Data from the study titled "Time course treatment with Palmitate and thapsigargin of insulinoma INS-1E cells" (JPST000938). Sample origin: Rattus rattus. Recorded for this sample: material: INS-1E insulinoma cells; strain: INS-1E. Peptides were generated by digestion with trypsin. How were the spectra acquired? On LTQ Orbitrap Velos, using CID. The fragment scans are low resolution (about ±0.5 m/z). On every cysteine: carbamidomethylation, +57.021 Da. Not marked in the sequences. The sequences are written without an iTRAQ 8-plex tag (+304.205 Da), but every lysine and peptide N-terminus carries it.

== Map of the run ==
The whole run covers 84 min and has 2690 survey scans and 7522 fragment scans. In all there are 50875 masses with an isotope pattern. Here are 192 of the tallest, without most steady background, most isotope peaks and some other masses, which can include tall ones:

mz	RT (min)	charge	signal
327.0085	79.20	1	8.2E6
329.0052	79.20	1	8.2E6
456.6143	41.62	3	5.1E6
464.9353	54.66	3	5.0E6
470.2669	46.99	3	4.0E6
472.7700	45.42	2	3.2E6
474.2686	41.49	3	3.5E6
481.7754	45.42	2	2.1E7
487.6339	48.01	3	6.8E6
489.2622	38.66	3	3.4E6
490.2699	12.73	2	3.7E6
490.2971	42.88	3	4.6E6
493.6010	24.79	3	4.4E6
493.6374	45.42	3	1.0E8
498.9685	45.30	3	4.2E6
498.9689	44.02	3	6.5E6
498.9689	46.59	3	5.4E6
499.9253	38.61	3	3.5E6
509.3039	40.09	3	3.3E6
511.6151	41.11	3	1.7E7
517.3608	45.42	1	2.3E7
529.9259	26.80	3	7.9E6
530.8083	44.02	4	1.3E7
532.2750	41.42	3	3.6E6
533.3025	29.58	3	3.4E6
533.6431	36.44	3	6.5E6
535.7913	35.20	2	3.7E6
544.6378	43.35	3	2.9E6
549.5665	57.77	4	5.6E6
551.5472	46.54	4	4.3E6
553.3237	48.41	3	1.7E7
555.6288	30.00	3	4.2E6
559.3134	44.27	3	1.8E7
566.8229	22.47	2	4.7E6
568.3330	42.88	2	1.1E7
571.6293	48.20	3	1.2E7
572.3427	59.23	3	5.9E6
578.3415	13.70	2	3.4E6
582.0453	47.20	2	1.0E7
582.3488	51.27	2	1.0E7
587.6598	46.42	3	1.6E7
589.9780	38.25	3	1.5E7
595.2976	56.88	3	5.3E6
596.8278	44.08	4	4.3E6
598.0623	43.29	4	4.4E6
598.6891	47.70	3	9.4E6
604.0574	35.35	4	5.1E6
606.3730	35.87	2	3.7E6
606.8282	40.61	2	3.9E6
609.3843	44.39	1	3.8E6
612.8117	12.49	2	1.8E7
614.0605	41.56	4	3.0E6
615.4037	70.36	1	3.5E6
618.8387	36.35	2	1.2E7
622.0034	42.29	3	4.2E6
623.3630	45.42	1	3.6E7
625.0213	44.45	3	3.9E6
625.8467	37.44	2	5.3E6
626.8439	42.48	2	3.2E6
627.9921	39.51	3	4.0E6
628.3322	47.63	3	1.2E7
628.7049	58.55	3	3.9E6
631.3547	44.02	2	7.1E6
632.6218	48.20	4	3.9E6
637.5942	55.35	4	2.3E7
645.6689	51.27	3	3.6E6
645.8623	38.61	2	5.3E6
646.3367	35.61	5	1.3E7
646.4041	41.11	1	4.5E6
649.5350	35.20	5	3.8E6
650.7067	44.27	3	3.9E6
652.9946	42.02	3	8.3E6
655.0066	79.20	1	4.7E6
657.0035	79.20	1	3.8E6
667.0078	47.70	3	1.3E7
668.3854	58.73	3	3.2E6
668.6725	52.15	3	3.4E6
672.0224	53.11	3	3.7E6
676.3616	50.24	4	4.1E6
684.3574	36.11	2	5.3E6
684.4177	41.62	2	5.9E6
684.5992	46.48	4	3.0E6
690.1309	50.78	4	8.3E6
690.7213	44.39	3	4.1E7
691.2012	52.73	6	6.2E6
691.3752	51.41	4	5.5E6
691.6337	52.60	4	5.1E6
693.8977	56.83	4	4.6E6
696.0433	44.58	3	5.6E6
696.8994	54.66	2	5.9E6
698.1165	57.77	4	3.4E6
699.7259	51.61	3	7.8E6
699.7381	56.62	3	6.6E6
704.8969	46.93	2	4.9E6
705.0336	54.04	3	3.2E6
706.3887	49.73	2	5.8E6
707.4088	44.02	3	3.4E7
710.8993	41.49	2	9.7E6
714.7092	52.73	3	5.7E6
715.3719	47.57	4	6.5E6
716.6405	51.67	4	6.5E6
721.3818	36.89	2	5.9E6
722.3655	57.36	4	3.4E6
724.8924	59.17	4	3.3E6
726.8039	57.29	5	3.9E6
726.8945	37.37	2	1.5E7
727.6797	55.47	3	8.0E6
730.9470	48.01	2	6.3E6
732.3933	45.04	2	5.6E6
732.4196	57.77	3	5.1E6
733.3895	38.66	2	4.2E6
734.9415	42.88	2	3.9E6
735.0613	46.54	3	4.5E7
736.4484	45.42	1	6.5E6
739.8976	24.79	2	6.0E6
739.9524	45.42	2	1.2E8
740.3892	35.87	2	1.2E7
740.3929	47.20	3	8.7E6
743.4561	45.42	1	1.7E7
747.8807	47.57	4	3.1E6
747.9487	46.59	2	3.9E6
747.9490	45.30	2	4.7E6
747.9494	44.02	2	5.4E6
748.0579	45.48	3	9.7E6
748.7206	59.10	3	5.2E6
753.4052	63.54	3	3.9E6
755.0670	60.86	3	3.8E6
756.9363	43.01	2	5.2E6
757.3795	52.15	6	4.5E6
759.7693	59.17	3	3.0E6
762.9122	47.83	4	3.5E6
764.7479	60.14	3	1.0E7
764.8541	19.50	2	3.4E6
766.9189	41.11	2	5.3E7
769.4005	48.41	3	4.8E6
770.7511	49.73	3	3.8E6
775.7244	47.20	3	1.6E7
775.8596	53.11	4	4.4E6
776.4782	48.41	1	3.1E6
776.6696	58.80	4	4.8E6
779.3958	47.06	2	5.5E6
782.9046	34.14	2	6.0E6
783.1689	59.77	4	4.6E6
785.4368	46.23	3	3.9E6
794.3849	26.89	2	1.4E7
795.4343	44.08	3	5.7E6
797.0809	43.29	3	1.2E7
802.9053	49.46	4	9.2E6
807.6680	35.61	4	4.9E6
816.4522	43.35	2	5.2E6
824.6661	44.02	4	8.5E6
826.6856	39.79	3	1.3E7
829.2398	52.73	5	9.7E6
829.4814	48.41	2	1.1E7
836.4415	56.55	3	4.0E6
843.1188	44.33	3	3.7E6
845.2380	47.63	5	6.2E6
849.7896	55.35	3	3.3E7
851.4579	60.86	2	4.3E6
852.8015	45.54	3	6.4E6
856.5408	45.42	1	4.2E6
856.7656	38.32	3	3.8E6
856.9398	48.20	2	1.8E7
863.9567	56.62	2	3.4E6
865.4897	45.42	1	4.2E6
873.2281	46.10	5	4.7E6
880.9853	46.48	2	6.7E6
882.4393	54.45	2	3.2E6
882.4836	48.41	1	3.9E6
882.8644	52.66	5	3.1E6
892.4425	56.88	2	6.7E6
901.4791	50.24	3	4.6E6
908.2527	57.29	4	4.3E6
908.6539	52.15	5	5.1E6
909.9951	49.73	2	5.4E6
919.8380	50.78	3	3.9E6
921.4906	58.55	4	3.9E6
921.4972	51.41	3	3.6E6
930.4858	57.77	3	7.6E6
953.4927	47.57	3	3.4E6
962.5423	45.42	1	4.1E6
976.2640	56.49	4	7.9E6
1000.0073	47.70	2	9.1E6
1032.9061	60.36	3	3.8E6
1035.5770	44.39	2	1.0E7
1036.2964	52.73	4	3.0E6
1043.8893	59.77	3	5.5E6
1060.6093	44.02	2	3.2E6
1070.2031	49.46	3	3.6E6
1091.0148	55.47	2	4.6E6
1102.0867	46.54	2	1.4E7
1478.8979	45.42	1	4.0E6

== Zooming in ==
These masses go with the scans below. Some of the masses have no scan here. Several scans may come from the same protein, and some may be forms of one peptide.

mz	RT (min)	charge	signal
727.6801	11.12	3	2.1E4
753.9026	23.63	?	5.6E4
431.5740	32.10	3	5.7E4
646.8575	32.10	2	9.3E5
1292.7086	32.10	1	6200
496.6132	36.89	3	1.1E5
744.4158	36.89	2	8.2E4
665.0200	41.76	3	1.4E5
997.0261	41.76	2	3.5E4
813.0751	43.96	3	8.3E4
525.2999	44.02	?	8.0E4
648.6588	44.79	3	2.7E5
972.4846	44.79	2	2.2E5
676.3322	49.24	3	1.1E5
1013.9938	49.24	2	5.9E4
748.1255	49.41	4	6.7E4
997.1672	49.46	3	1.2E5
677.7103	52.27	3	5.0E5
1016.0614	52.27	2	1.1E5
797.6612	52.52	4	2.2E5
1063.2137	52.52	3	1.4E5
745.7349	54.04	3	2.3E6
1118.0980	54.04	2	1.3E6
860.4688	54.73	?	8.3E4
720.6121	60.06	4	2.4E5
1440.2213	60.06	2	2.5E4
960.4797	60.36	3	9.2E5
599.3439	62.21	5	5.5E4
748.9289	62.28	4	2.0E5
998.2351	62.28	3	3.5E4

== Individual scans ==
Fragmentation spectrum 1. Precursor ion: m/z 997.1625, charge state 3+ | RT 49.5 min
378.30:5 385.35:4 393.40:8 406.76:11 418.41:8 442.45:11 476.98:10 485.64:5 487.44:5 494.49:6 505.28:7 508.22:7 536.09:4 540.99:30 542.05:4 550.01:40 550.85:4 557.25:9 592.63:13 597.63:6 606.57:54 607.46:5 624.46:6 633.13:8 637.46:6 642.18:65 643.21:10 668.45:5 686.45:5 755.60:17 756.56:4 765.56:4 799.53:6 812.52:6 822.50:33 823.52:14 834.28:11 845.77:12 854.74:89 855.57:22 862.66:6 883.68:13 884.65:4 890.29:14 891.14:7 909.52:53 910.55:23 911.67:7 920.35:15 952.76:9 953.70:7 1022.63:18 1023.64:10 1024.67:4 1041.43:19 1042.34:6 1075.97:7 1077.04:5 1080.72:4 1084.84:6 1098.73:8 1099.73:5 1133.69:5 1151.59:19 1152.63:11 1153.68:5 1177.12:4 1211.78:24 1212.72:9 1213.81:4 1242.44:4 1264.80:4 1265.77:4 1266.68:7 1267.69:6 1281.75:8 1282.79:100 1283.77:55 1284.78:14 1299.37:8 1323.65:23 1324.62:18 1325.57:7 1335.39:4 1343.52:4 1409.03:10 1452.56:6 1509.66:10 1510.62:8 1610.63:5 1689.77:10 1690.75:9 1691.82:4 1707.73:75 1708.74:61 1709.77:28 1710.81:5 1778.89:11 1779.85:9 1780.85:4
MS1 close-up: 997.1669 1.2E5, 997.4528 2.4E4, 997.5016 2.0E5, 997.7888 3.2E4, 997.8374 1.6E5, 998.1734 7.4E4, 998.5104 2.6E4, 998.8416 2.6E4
Peptide call: LSHLGASQLAPTGEGDELSGQEDAFR, probability 0.99
Annotation: 378.30 b4^2+; 393.40 y3; 406.76 b5^2+; 418.41 b1; 442.45 b6^2+; 487.44 b2-18; 505.28 b2; 508.22 y4; 550.01 b8^2+; 606.57 b9^2+; 624.46 b3-18; 637.46 y5; 642.18 b10^2+; 755.60 b4 or y14^2+; 765.56 y6; 812.52 b5; 822.50 y7; 823.52 y7 13C; 834.28 b14^2+; 854.74 y16^2+; 862.66 b15^2+; 883.68 b6; 884.65 b6 13C; 890.29 y17^2+; 909.52 y8; 910.55 y8 13C; 920.35 b16^2+; 952.76 b7-18; 953.70 b7-18 13C; 1022.63 y9; 1023.64 y9 13C; 1041.43 b18^2+; 1084.84 b19^2+; 1098.73 b8; 1099.73 b8 13C; 1151.59 y10; 1152.63 y10 13C; 1177.12 b21^2+; 1211.78 b9; 1212.72 b9 13C; 1264.80 b10-18; 1266.68 y11; 1267.69 y11 13C; 1282.79 b10; 1283.77 b10 13C; 1299.37 b23^2+; 1323.65 y12; 1324.62 y12 13C; 1452.56 y13; 1509.66 y14; 1510.62 y14 13C; 1610.63 y15; 1689.77 y16-18; 1690.75 y16-18 13C; 1707.73 y16; 1708.74 y16 13C; 1778.89 y17; 1779.85 y17 13C

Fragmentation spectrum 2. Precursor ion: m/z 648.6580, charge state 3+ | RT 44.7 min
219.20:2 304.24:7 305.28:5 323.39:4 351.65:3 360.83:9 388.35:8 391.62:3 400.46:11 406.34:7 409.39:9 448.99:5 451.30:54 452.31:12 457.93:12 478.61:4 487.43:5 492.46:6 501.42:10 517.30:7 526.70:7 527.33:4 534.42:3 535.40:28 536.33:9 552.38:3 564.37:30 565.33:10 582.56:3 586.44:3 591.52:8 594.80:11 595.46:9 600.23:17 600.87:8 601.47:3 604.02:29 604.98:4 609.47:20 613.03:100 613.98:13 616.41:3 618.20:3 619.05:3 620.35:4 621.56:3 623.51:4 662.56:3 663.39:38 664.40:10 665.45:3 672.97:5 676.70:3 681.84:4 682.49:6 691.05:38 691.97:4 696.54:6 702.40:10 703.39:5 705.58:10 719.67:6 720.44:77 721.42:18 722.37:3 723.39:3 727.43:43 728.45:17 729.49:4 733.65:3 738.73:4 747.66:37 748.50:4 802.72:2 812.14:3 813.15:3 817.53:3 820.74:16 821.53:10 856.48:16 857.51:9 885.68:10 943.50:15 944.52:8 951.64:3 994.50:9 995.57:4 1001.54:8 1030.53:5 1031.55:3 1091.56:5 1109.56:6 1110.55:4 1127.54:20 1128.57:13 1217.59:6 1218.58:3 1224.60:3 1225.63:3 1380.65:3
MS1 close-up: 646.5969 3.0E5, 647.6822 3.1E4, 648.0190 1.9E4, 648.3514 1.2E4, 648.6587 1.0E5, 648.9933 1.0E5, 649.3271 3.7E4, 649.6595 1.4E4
Peptide call: TEQGPPSSEYIFER, probability 0.99
Annotation: 304.24 y2; 360.83 b4^2+; 406.34 b1; 409.39 b5^2+; 451.30 y3; 452.31 y3 13C; 457.93 b6^2+; 501.42 b7^2+; 517.30 b2-18; 535.40 b2; 536.33 b2 13C; 564.37 y4; 565.33 y4 13C; 604.02 y10-18^2+; 609.47 b9^2+; 613.03 y10^2+; 663.39 b3; 664.40 b3 13C; 691.05 b10^2+; 702.40 b4-18; 705.58 y12^2+; 720.44 b4; 721.42 b4 13C; 727.43 y5; 728.45 y5 13C; 747.66 b11^2+; 817.53 b5; 856.48 y6; 857.51 y6 13C; 885.68 b13^2+; 943.50 y7; 944.52 y7 13C; 1001.54 b7; 1030.53 y8; 1031.55 y8 13C; 1109.56 y9-18; 1127.54 y9; 1128.57 y9 13C; 1217.59 b9; 1218.58 b9 13C; 1224.60 y10; 1225.63 y10 13C; 1380.65 b10

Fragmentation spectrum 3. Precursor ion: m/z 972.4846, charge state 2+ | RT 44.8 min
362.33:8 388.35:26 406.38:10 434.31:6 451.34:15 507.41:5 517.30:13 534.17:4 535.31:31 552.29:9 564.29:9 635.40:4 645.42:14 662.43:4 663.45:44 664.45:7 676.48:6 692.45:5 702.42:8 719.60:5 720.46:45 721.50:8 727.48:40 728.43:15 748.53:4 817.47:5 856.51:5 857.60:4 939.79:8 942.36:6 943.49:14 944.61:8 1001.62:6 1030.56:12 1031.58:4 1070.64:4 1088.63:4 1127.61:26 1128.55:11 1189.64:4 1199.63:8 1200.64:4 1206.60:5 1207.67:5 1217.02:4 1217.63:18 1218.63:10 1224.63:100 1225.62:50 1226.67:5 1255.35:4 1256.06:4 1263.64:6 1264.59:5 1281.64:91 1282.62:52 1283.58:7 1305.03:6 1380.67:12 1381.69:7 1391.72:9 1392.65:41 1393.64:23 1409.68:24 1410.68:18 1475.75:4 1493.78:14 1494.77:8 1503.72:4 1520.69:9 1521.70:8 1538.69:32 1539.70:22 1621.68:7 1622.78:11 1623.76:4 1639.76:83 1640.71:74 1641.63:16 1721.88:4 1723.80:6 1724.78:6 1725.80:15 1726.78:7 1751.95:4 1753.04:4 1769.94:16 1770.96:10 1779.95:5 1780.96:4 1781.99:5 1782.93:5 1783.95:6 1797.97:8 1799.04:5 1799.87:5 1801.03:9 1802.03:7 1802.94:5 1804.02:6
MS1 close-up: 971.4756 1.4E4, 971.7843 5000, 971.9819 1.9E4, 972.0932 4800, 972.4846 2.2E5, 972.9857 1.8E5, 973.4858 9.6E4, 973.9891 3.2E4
Same neutral mass as scan 2, at another charge and at about the same time. Recurring here: scan 2's b10, y3, y5, y6, y7, y8, y9 and y10.
Peptide call: TEQGPPSSEYIFER, probability 0.99
Annotation: 406.38 b1; 434.31 y3-17; 451.34 y3; 507.41 a2; 517.30 b2-18; 535.31 b2; 564.29 y4 or y9^2+; 635.40 a3; 645.42 b3-18; 663.45 b3; 664.45 b3 13C; 692.45 a4; 702.42 b4-18; 720.46 b4; 721.50 b4 13C; 727.48 y5; 728.43 y5 13C; 817.47 b5; 856.51 y6; 943.49 y7; 944.61 y7 13C; 1001.62 b7; 1030.56 y8; 1031.58 y8 13C; 1070.64 b8-18; 1088.63 b8; 1127.61 y9; 1128.55 y9 13C; 1189.64 a9; 1199.63 b9-18; 1206.60 y10-18; 1217.63 b9; 1218.63 b9 13C; 1224.63 y10; 1225.62 y10 13C; 1263.64 y11-18; 1281.64 y11; 1282.62 y11 13C; 1380.67 b10; 1381.69 b10 13C; 1391.72 y12-18; 1392.65 y12-17; 1393.64 y12-17 13C; 1409.68 y12; 1410.68 y12 13C; 1475.75 b11-18; 1493.78 b11; 1494.77 b11 13C; 1520.69 y13-18; 1538.69 y13; 1539.70 y13 13C; 1622.78 b12-18; 1751.95 b13-18; 1753.04 b13-18 13C; 1769.94 b13; 1770.96 b13 13C

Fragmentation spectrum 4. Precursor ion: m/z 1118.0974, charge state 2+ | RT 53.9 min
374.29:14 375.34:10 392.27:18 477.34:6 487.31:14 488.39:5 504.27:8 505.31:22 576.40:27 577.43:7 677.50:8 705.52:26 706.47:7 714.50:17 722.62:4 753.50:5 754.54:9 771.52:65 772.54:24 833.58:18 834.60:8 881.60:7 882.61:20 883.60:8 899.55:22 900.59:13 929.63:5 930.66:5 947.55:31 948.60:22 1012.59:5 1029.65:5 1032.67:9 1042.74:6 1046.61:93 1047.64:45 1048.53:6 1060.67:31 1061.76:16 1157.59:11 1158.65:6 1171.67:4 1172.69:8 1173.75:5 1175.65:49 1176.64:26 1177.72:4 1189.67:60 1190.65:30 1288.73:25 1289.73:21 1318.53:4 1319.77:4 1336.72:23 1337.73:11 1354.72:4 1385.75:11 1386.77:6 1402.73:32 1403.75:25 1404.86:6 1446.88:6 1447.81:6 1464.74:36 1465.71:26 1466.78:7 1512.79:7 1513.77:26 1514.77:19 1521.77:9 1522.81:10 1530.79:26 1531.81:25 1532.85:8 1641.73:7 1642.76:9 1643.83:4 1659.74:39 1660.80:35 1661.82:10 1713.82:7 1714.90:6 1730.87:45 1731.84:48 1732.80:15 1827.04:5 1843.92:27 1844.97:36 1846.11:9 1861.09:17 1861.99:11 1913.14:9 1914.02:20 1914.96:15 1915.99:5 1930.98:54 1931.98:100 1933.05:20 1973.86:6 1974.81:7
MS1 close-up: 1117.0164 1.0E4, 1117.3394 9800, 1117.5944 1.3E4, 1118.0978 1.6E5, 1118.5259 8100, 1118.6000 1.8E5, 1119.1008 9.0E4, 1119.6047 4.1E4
Peptide call: SLAEQNLEFQGPLEISR, probability 0.99
Annotation: 392.27 b1; 477.34 a2; 487.31 b2-18 or y4-17; 504.27 y4; 505.31 b2; 576.40 b3; 577.43 b3 13C; 677.50 a4; 705.52 b4; 706.47 b4 13C; 714.50 y6; 753.50 y7-18; 771.52 y7; 772.54 y7 13C; 833.58 b5; 834.60 b5 13C; 881.60 y8-18; 899.55 y8; 900.59 y8 13C; 929.63 b6-18; 947.55 b6; 948.60 b6 13C; 1029.65 y9-17; 1032.67 a7; 1042.74 b7-18; 1046.61 y9; 1047.64 y9 13C; 1060.67 b7; 1061.76 b7 13C; 1157.59 y10-18; 1171.67 b8-18; 1172.69 b8-17; 1173.75 b8-17 13C; 1175.65 y10; 1176.64 y10 13C; 1189.67 b8; 1190.65 b8 13C; 1288.73 y11; 1289.73 y11 13C; 1336.72 b9; 1337.73 b9 13C; 1385.75 y12-17; 1386.77 y12-17 13C; 1402.73 y12; 1403.75 y12 13C; 1446.88 b10-18; 1464.74 b10; 1465.71 b10 13C; 1512.79 y13-18; 1513.77 y13-17; 1514.77 y13-17 13C; 1521.77 b11; 1522.81 b11 13C; 1530.79 y13; 1531.81 y13 13C; 1642.76 y14-17; 1643.83 y14-17 13C; 1659.74 y14; 1660.80 y14 13C; 1730.87 y15; 1731.84 y15 13C; 1827.04 y16-17; 1843.92 y16 or b14-17; 1861.09 b14; 1861.99 b14 13C

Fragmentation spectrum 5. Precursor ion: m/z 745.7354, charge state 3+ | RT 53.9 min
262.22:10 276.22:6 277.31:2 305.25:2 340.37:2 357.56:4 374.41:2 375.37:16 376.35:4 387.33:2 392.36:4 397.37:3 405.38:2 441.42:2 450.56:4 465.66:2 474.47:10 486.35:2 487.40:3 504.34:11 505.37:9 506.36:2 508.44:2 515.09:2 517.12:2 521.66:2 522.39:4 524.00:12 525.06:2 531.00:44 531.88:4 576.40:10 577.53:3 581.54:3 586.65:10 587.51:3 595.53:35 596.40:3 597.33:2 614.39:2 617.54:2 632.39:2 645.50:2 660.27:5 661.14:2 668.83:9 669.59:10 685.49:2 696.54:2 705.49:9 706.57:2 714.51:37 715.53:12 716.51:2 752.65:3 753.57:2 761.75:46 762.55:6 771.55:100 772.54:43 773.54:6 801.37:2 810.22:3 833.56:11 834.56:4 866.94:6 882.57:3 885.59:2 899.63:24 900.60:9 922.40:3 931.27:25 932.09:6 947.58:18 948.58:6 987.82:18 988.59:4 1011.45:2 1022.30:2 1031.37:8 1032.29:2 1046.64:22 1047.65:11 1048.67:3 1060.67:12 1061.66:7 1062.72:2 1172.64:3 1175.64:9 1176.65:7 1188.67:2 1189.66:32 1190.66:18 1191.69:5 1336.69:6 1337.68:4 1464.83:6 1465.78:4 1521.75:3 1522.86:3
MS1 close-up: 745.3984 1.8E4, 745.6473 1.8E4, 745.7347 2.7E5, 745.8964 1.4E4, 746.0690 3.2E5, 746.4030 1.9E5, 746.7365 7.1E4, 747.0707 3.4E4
The same neutral mass as scan 4, in a different charge state and at about the same time. Shared peaks include scan 4's b9, b10, y4, y6, y7, y8, y9 and y10.
Peptide call: SLAEQNLEFQGPLEISR, probability 0.99
Annotation: 262.22 y2; 375.37 y3; 376.35 y3 13C; 392.36 b1; 450.56 y8^2+; 474.47 b6^2+; 504.34 y4; 524.00 y9^2+; 531.00 b7^2+; 576.40 b3; 577.53 b3 13C; 586.65 b8-18^2+; 595.53 b8^2+; 617.54 y5; 668.83 b9^2+; 696.54 y6-18; 705.49 b4; 706.57 b4 13C; 714.51 y6; 715.53 y6 13C; 761.75 b11^2+; 771.55 y7; 772.54 y7 13C; 833.56 b5; 834.56 b5 13C; 882.57 y8-17; 899.63 y8; 900.60 y8 13C; 931.27 b14^2+; 947.58 b6; 948.58 b6 13C; 987.82 b15^2+; 1046.64 y9; 1047.65 y9 13C; 1060.67 b7; 1061.66 b7 13C; 1172.64 b8-17; 1175.64 y10; 1176.65 y10 13C; 1189.66 b8; 1190.66 b8 13C; 1336.69 b9; 1337.68 b9 13C; 1464.83 b10; 1465.78 b10 13C

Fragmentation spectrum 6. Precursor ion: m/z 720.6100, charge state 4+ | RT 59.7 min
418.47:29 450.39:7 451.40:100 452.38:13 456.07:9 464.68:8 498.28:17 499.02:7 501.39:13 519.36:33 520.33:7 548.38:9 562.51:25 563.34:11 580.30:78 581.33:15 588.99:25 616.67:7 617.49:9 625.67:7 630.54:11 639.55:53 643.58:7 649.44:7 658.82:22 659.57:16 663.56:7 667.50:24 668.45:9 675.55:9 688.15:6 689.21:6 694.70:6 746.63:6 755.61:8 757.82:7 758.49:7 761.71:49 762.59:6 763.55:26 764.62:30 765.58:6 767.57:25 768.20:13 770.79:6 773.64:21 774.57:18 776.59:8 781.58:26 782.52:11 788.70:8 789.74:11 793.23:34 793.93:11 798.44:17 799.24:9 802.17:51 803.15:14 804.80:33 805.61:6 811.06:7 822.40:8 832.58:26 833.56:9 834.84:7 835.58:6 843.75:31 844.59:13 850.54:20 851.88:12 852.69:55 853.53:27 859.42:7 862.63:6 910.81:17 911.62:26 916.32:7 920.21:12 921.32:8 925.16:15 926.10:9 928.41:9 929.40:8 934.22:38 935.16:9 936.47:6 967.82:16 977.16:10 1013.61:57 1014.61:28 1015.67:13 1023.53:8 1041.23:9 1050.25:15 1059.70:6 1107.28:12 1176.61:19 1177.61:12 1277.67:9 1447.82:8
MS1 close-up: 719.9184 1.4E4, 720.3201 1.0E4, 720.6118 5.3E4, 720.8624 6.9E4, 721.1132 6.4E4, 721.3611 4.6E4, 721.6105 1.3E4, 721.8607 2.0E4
Peptide call: ITPFSYYTGIM[Oxidation]EDIM[Oxidation]NSEK, probability 0.99
Annotation: 418.47 b1; 451.40 y1; 452.38 y1 13C; 501.39 b2-18; 519.36 b2; 520.33 b2 13C; 580.30 y2; 581.33 y2 13C; 639.55 b8^2+; 643.58 y8^2+; 649.44 y3-18; 667.50 y3; 668.45 y3 13C; 763.55 b4; 773.64 y10^2+; 781.58 y4; 782.52 y4 13C; 802.17 y11^2+; 832.58 b5-18; 833.56 b5-18 13C; 850.54 b5; 852.69 y12^2+; 862.63 b12^2+; 920.21 b13^2+; 928.41 y5; 934.22 y13^2+; 1013.61 b6; 1014.61 b6 13C; 1041.23 b15-18^2+; 1050.25 b15^2+ or y15-18^2+; 1107.28 b16^2+; 1176.61 b7; 1177.61 b7 13C; 1277.67 b8; 1447.82 b10

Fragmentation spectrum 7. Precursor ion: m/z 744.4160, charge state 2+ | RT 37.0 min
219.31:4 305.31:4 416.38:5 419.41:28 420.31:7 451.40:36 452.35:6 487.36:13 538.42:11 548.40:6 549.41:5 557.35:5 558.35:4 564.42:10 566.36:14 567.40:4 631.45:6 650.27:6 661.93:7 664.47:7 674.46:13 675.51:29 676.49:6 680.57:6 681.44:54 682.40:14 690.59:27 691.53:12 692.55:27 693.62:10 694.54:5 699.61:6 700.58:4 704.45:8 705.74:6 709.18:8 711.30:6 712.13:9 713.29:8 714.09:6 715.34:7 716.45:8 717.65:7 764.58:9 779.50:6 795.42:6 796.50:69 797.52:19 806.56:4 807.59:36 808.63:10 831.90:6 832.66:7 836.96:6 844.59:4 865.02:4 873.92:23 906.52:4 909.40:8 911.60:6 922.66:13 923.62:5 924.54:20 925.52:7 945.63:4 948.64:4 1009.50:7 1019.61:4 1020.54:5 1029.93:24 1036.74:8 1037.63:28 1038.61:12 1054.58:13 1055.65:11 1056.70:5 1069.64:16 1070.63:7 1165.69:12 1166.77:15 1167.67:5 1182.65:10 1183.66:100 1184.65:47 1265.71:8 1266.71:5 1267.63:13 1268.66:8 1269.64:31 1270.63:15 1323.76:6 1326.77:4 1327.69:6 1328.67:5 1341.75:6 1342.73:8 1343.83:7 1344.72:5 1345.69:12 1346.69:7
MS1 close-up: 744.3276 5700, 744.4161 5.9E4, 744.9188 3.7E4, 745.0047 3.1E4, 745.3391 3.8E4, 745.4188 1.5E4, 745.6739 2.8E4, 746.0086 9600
Peptide call: NFDDQLK, probability 0.99
Annotation: 419.41 b1; 420.31 b1 13C; 451.40 y1; 452.35 y1 13C; 538.42 a2; 548.40 b2-18; 564.42 y2; 566.36 b2; 567.40 b2 13C; 664.47 b3-17; 674.46 y3-18; 675.51 y3-17; 676.49 y3-17 13C; 681.44 b3; 682.40 b3 13C; 692.55 y3; 693.62 y3 13C; 779.50 b4-17; 796.50 b4; 797.52 b4 13C; 807.59 y4; 808.63 y4 13C; 906.52 b5-18; 922.66 y5; 923.62 y5 13C; 924.54 b5; 925.52 b5 13C; 1019.61 b6-18; 1020.54 b6-17; 1037.63 b6; 1038.61 b6 13C; 1069.64 y6; 1070.63 y6 13C

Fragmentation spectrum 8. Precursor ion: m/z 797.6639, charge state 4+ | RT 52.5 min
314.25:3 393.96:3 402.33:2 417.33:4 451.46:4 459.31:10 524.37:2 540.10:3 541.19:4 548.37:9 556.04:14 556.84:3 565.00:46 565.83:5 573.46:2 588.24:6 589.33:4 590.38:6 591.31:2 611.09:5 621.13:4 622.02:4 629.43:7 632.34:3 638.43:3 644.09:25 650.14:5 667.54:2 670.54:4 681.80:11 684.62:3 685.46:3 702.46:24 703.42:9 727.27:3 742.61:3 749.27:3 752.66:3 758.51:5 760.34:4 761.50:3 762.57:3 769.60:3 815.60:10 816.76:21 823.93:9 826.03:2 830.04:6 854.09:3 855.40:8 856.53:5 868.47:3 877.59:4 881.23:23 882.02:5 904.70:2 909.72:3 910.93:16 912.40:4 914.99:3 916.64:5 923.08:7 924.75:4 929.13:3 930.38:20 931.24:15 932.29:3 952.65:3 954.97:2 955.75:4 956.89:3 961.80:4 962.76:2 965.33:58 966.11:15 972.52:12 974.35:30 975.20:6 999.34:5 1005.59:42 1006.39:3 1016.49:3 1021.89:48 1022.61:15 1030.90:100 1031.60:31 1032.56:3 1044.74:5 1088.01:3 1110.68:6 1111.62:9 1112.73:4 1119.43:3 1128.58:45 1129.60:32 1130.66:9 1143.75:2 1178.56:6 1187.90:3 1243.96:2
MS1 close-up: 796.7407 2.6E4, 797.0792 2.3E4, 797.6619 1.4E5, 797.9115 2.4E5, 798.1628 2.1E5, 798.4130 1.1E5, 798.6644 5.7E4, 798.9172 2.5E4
Peptide call: NGNPVAENFRVEEVSLPDTINEGQVR, probability 0.99
Annotation: 402.33 y3; 459.31 y4; 565.00 y10^2+; 590.38 b3; 591.31 b3 13C; 702.46 y6; 703.42 y6 13C; 815.60 y7; 816.76 b12^2+; 881.23 b13^2+; 916.64 y8; 930.38 b14^2+; 965.33 b15-18^2+; 974.35 b15^2+; 1021.89 b16-18^2+; 1030.90 b16^2+; 1031.60 y9; 1032.56 y9 13C; 1044.74 y18^2+; 1111.62 y10-17; 1112.73 y10-17 13C; 1128.58 y10; 1129.60 y10 13C

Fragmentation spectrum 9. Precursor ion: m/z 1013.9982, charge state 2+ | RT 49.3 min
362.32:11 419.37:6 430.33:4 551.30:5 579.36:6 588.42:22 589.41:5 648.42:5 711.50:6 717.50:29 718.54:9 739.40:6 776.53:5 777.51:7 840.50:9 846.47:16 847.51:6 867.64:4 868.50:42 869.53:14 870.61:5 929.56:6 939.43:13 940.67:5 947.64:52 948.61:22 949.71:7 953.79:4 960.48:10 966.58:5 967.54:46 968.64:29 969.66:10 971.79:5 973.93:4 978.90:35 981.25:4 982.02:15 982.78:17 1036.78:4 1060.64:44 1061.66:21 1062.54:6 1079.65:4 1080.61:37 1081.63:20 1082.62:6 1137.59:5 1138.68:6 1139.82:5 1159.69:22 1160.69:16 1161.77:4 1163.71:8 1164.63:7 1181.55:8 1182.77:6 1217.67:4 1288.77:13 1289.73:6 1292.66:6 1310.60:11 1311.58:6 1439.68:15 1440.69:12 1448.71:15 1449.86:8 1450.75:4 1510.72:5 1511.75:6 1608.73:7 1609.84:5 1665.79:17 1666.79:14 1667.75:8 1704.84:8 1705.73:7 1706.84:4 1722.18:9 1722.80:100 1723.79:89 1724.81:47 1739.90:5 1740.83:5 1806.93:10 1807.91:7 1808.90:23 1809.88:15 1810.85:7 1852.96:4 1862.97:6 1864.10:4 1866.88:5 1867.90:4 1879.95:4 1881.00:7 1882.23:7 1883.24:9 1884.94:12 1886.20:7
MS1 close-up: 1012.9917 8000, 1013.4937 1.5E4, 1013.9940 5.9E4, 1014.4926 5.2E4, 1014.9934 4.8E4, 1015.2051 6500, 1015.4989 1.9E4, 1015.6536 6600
Peptide call: GGCCEVITEEASAALR, probability 0.99
Annotation: 362.32 b1; 419.37 b2; 430.33 y4; 551.30 a3; 579.36 b3; 588.42 y6; 589.41 y6 13C; 717.50 y7; 718.54 y7 13C; 739.40 b4; 840.50 a5; 846.47 y8; 847.51 y8 13C; 868.50 b5; 869.53 b5 13C; 929.56 y9-18; 939.43 a6; 947.64 y9; 948.61 y9 13C; 967.54 b6; 968.64 b6 13C; 1060.64 y10; 1061.66 y10 13C; 1080.61 b7; 1081.63 b7 13C; 1159.69 y11; 1160.69 y11 13C; 1163.71 b8-18; 1164.63 b8-18 13C; 1181.55 b8; 1288.77 y12; 1289.73 y12 13C; 1292.66 b9-18; 1310.60 b9; 1311.58 b9 13C; 1439.68 b10; 1440.69 b10 13C; 1448.71 y13; 1449.86 y13 13C; 1510.72 b11; 1511.75 b11 13C; 1608.73 y14; 1609.84 y14 13C; 1665.79 y15; 1666.79 y15 13C; 1739.90 b14; 1740.83 b14 13C; 1852.96 b15

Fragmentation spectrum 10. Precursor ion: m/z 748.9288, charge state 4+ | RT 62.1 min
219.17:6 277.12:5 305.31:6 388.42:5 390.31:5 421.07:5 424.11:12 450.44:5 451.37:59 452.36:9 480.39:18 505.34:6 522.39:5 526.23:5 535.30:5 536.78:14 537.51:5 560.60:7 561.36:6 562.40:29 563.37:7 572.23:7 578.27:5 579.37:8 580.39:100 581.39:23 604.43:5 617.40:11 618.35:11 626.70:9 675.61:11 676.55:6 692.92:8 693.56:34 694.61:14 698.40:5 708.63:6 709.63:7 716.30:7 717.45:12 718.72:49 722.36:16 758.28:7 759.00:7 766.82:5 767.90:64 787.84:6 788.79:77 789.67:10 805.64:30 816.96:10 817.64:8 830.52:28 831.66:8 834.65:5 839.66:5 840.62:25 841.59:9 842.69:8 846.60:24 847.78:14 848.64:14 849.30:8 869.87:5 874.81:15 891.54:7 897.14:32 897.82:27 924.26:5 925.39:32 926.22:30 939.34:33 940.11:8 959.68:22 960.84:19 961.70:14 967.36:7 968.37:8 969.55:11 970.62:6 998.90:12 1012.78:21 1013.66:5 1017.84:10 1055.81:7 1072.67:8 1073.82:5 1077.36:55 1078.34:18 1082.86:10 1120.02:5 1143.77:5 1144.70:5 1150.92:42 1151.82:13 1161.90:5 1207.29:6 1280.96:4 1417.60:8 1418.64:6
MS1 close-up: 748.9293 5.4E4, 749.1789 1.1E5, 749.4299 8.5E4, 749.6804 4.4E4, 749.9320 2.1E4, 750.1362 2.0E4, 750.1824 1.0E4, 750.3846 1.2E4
Peptide call: AEVELILAKGDEFEFLEK, probability 0.99
Annotation: 451.37 y1; 452.36 y1 13C; 480.39 b6^2+; 505.34 b2; 562.40 y2-18; 563.37 y2-18 13C; 580.39 y2; 581.39 y2 13C; 604.43 b3; 617.40 y10^3+; 675.61 y3-18; 693.56 y3; 694.61 y3 13C; 709.63 y9^2+; 788.79 b9^2+; 816.96 b10^2+; 830.52 y16^3+; 840.62 y4; 841.59 y4 13C; 846.60 b5; 847.78 b5 13C; 874.81 b11^2+; 925.39 y10^2+; 939.34 b12^2+; 959.68 b6; 969.55 y5; 970.62 y5 13C; 1012.78 b13^2+; 1017.84 y12^2+; 1072.67 b7; 1073.82 b7 13C; 1077.36 b14^2+; 1143.77 b8; 1150.92 b15^2+; 1207.29 b16^2+

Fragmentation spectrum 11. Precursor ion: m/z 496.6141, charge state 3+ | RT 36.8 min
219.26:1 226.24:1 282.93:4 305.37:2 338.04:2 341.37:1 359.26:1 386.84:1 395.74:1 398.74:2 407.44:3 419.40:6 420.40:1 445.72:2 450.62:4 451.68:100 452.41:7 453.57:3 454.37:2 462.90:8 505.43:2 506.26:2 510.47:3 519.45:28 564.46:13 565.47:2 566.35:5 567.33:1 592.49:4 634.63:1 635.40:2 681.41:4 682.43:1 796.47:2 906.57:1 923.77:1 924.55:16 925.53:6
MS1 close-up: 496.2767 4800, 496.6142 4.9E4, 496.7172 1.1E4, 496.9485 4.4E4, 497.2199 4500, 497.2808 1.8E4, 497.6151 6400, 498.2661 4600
The same neutral mass as scan 7, at another charge and at about the same time. The peaks in common include that scan's b1, b2, b3, b4, b5 and y2.
Peptide call: NFDDQLK, probability 0.99
Annotation: 282.93 y2^2+; 398.74 b4^2+; 419.40 b1; 420.40 b1 13C; 462.90 b5^2+; 510.47 b6-18^2+; 519.45 b6^2+; 564.46 y2; 565.47 y2 13C; 566.35 b2; 567.33 b2 13C; 681.41 b3; 682.43 b3 13C; 796.47 b4; 924.55 b5; 925.53 b5 13C

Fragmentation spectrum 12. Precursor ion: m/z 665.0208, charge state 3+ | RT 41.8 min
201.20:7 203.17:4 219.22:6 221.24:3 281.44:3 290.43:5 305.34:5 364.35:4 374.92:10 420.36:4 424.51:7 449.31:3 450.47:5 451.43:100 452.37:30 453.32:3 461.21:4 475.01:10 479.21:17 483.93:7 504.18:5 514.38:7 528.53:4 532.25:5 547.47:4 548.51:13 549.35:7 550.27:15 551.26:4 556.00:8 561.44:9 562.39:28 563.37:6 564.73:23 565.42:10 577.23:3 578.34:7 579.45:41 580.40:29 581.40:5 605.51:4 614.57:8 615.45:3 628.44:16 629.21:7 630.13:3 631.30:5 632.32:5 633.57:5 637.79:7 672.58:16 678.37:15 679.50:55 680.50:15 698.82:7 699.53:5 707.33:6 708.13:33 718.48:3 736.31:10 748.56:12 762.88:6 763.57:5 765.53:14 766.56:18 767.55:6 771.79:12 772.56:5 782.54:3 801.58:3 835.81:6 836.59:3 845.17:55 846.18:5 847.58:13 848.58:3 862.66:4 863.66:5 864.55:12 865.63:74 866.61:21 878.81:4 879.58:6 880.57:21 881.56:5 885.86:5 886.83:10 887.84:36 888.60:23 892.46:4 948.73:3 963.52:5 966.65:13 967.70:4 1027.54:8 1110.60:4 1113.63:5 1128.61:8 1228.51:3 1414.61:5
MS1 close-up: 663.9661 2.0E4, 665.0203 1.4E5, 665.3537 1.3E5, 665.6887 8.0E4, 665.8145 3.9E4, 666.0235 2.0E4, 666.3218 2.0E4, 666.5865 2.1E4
Peptide call: FQVSVTM[Oxidation]DDAQK, probability 0.99
Annotation: 451.43 y1; 475.01 b6-18^2+; 483.93 b6^2+; 514.38 y6^2+; 548.51 b7-18^2+; 561.44 y2-18; 562.39 b2-18 or y2-17; 564.73 y7^2+; 579.45 y2; 614.57 y8^2+; 672.58 b9^2+; 679.50 b3; 680.50 b3 13C; 708.13 b10^2+; 748.56 b4-18; 765.53 y4; 766.56 b4; 767.55 b4 13C; 771.79 y11^2+ or b11^2+; 847.58 b5-18; 865.63 b5; 866.61 b5 13C; 880.57 y5; 881.56 y5 13C; 966.65 b6; 967.70 b6 13C; 1027.54 y6; 1110.60 y7-18; 1113.63 b7; 1128.61 y7

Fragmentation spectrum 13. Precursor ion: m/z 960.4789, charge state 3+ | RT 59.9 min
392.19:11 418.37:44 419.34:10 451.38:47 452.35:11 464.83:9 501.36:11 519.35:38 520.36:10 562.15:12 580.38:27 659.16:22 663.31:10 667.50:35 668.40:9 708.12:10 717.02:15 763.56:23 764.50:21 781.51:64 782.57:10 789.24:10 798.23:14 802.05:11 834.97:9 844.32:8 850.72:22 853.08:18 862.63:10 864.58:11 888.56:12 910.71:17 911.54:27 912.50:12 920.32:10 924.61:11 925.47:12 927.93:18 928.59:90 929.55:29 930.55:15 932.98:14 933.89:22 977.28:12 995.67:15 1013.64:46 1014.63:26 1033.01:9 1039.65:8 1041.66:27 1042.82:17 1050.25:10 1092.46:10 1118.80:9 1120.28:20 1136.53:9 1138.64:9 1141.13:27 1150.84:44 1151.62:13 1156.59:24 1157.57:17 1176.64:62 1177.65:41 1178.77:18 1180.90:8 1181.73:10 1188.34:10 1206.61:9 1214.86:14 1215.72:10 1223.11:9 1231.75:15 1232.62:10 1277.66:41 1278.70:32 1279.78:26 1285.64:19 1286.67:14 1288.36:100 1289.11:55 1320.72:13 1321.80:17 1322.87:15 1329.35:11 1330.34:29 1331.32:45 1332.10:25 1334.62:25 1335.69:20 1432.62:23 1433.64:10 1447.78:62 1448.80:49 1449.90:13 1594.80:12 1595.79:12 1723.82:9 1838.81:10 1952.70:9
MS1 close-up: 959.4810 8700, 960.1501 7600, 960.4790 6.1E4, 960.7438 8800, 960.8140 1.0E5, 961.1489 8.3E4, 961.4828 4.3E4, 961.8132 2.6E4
Same neutral mass as scan 6, at another charge and at about the same time. Shared peaks include that scan's b13^2+, y1, y2, y3, y4, y5, y11^2+ and y13^2+.
Peptide call: ITPFSYYTGIM[Oxidation]EDIM[Oxidation]NSEK, probability 0.99
Annotation: 418.37 b1; 419.34 b1 13C; 451.38 y1; 452.35 y1 13C; 464.83 y5^2+; 501.36 b2-18; 519.35 b2; 520.36 b2 13C; 580.38 y2; 659.16 b9-18^2+; 667.50 y3; 668.40 y3 13C; 717.02 y9^2+; 763.56 b4; 781.51 y4; 782.57 y4 13C; 798.23 b11^2+; 802.05 y11^2+; 862.63 b12^2+; 920.32 b13^2+; 928.59 y5; 929.55 y5 13C; 933.89 y13^2+; 995.67 b6-18; 1013.64 b6; 1014.63 b6 13C; 1041.66 y6; 1042.82 y6 13C; 1050.25 b15^2+ or y15-18^2+; 1138.64 y7-18; 1150.84 b17^2+; 1156.59 y7; 1157.57 y7 13C; 1176.64 b7; 1177.65 b7 13C; 1231.75 y18^2+; 1277.66 b8; 1278.70 b8 13C; 1285.64 y8; 1286.67 y8 13C; 1432.62 y9; 1433.64 y9 13C; 1447.78 b10; 1448.80 b10 13C; 1594.80 b11; 1595.79 b11 13C; 1723.82 b12

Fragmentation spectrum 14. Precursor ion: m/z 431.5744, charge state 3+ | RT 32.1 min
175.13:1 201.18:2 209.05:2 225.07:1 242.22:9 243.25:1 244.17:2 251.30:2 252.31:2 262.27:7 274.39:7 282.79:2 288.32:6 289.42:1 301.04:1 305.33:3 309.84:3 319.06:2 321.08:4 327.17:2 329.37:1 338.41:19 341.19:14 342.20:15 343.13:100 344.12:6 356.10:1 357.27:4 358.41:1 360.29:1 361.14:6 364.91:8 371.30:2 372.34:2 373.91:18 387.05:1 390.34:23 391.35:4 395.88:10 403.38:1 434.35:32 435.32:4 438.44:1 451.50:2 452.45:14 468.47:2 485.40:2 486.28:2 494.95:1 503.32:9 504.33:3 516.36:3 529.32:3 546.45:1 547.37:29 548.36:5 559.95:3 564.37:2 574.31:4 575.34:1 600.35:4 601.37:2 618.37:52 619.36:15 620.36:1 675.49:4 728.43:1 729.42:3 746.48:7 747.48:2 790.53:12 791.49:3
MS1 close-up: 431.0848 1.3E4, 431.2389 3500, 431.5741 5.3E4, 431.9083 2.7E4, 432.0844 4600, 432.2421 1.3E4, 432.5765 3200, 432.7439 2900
Peptide call: EIQDLQSR, probability 0.85 / ELQDIQSR, probability 0.10
Leucine and isoleucine cannot be told apart here.
Annotation for the first candidate: 252.31 y4^2+; 262.27 y2; 309.84 y5^2+; 338.41 b3^2+; 364.91 y6-18^2+; 372.34 y3-18; 373.91 y6^2+; 390.34 y3; 391.35 y3 13C; 395.88 b4^2+; 434.35 b1; 435.32 b1 13C; 452.45 b5^2+; 503.32 y4; 504.33 y4 13C; 516.36 b6^2+; 547.37 b2; 548.36 b2 13C; 559.95 b7^2+; 600.35 y5-18; 618.37 y5; 619.36 y5 13C; 675.49 b3; 729.42 y6-17; 746.48 y6; 747.48 y6 13C; 790.53 b4; 791.49 b4 13C

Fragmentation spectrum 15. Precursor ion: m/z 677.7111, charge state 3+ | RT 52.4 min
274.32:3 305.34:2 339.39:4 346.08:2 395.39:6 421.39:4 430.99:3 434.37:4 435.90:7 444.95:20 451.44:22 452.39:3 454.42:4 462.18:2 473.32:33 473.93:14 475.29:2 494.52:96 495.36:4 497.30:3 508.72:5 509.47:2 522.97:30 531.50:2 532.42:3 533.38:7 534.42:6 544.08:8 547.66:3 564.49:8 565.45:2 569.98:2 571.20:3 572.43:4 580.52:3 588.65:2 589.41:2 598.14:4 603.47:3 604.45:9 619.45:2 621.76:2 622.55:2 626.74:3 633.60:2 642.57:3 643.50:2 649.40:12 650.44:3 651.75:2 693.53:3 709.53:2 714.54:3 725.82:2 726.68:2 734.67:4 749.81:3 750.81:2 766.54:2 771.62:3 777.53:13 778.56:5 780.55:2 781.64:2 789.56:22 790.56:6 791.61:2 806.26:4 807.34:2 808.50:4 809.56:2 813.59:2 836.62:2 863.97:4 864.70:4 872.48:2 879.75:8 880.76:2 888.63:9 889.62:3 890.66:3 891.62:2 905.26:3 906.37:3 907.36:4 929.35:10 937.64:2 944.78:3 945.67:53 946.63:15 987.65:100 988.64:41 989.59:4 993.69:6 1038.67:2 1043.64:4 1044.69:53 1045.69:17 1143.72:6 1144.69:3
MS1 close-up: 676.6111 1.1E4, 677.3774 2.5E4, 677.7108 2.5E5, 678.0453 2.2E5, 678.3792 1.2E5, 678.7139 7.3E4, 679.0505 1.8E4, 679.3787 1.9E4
Peptide call: EVAGQVGVPLQDLM[Oxidation]VR, probability 0.99
Annotation: 274.32 y2; 421.39 y3; 434.37 b1; 444.95 b6^2+; 473.32 b7^2+; 494.52 y8^2+; 522.97 b8^2+; 533.38 b2; 544.08 y9^2+; 572.43 y10^2+; 604.45 b3; 649.40 y5; 650.44 y5 13C; 714.54 y13^2+; 777.53 y6; 778.56 y6 13C; 789.56 b5; 879.75 b14^2+; 888.63 b6; 889.62 b6 13C; 929.35 b15^2+; 945.67 b7; 946.63 b7 13C; 987.65 y8; 988.64 y8 13C; 1044.69 b8; 1045.69 b8 13C; 1143.72 y10; 1144.69 y10 13C

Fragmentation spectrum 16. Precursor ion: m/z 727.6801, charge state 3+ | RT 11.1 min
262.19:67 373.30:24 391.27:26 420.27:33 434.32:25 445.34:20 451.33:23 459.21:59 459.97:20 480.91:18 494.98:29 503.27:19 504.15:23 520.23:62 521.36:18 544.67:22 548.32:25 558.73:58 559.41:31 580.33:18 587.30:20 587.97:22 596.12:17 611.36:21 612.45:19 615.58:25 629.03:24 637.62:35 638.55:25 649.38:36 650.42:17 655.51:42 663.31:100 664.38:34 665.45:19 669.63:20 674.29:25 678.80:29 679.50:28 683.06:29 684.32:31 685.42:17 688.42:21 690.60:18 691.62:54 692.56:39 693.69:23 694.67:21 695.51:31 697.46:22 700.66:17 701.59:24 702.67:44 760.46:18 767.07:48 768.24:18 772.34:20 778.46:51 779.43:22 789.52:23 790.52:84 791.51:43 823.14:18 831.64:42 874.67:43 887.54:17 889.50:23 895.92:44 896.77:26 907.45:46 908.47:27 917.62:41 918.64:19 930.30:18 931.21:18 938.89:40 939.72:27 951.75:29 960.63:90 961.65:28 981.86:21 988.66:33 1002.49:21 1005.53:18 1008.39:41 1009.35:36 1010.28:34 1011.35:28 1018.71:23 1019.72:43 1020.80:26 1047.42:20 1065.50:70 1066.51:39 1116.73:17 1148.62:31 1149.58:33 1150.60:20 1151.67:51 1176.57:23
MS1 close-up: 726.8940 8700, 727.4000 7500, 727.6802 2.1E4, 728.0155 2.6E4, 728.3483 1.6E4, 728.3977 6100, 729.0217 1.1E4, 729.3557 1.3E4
Peptide call: ERQAQAQGTEEEEESR, probability 0.99
Annotation: 262.19 y2; 391.27 y3; 434.32 b1; 494.98 b6^2+; 503.27 y4-17; 520.23 y4; 521.36 y4 13C; 587.30 b8^2+; 629.03 b9-18^2+; 649.38 y5; 650.42 y5 13C; 702.67 b10^2+; 767.07 b11^2+; 778.46 y6; 779.43 y6 13C; 789.52 b4; 831.64 b12^2+; 874.67 y15^2+; 895.92 b13^2+; 907.45 y7; 908.47 y7 13C; 917.62 b5; 918.64 b5 13C; 960.63 b14^2+; 988.66 b6; 1008.39 y8; 1065.50 y9; 1066.51 y9 13C; 1116.73 b7; 1176.57 y10-17

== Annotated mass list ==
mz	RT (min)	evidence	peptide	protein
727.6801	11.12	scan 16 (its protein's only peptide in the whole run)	ERQAQAQGTEEEEESR	Dnajc17 (rests on one peptide)
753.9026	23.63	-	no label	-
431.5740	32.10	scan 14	EIQDLQSR	Wnk1
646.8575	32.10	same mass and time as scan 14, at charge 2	EIQDLQSR	Wnk1
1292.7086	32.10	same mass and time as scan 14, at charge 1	EIQDLQSR	Wnk1
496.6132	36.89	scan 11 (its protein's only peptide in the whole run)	NFDDQLK	Arhgap35 (rests on one peptide)
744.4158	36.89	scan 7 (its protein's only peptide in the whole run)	NFDDQLK	Arhgap35 (rests on one peptide)
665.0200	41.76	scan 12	FQVSVTM[Oxidation]DDAQK	Wnk1
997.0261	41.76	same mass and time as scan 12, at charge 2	FQVSVTM[Oxidation]DDAQK	Wnk1
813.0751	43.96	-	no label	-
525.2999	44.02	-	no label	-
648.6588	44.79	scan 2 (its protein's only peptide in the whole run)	TEQGPPSSEYIFER	Oat (rests on one peptide)
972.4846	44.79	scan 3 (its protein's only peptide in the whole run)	TEQGPPSSEYIFER	Oat (rests on one peptide)
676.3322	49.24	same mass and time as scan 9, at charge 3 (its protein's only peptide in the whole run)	GGCCEVITEEASAALR	Hectd4 (rests on one peptide)
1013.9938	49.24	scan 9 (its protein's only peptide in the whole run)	GGCCEVITEEASAALR	Hectd4 (rests on one peptide)
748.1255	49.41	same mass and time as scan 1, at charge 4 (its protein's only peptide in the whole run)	LSHLGASQLAPTGEGDELSGQEDAFR	Nos2 (rests on one peptide)
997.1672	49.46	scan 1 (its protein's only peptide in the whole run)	LSHLGASQLAPTGEGDELSGQEDAFR	Nos2 (rests on one peptide)
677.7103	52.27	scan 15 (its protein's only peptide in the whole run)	EVAGQVGVPLQDLM[Oxidation]VR	Dnpep (rests on one peptide)
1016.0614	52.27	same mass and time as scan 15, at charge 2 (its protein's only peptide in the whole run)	EVAGQVGVPLQDLM[Oxidation]VR	Dnpep (rests on one peptide)
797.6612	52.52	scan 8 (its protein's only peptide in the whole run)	NGNPVAENFRVEEVSLPDTINEGQVR	Ptgr2 (rests on one peptide)
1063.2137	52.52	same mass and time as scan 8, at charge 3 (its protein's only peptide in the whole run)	NGNPVAENFRVEEVSLPDTINEGQVR	Ptgr2 (rests on one peptide)
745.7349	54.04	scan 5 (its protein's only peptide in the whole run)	SLAEQNLEFQGPLEISR	Vps37c (rests on one peptide)
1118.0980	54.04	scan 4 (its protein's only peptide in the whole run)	SLAEQNLEFQGPLEISR	Vps37c (rests on one peptide)
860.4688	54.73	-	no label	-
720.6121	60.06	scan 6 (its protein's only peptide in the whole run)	ITPFSYYTGIM[Oxidation]EDIM[Oxidation]NSEK	Fam91a1 (rests on one peptide)
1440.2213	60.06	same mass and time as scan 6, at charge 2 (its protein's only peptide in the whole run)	ITPFSYYTGIM[Oxidation]EDIM[Oxidation]NSEK	Fam91a1 (rests on one peptide)
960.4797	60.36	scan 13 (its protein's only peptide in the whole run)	ITPFSYYTGIM[Oxidation]EDIM[Oxidation]NSEK	Fam91a1 (rests on one peptide)
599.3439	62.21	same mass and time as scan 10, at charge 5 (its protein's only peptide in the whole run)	AEVELILAKGDEFEFLEK	Trim25 (rests on one peptide)
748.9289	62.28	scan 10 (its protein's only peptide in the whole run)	AEVELILAKGDEFEFLEK	Trim25 (rests on one peptide)
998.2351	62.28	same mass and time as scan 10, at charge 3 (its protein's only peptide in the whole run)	AEVELILAKGDEFEFLEK	Trim25 (rests on one peptide)

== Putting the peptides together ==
- Scans 12 and 14: 2 peptides of Serine/threonine-protein kinase WNK1 (Wnk1, Q9JIH7, Rattus norvegicus). These scans cover residues 1605-1616 and 1830-1837 of its 2126 residues.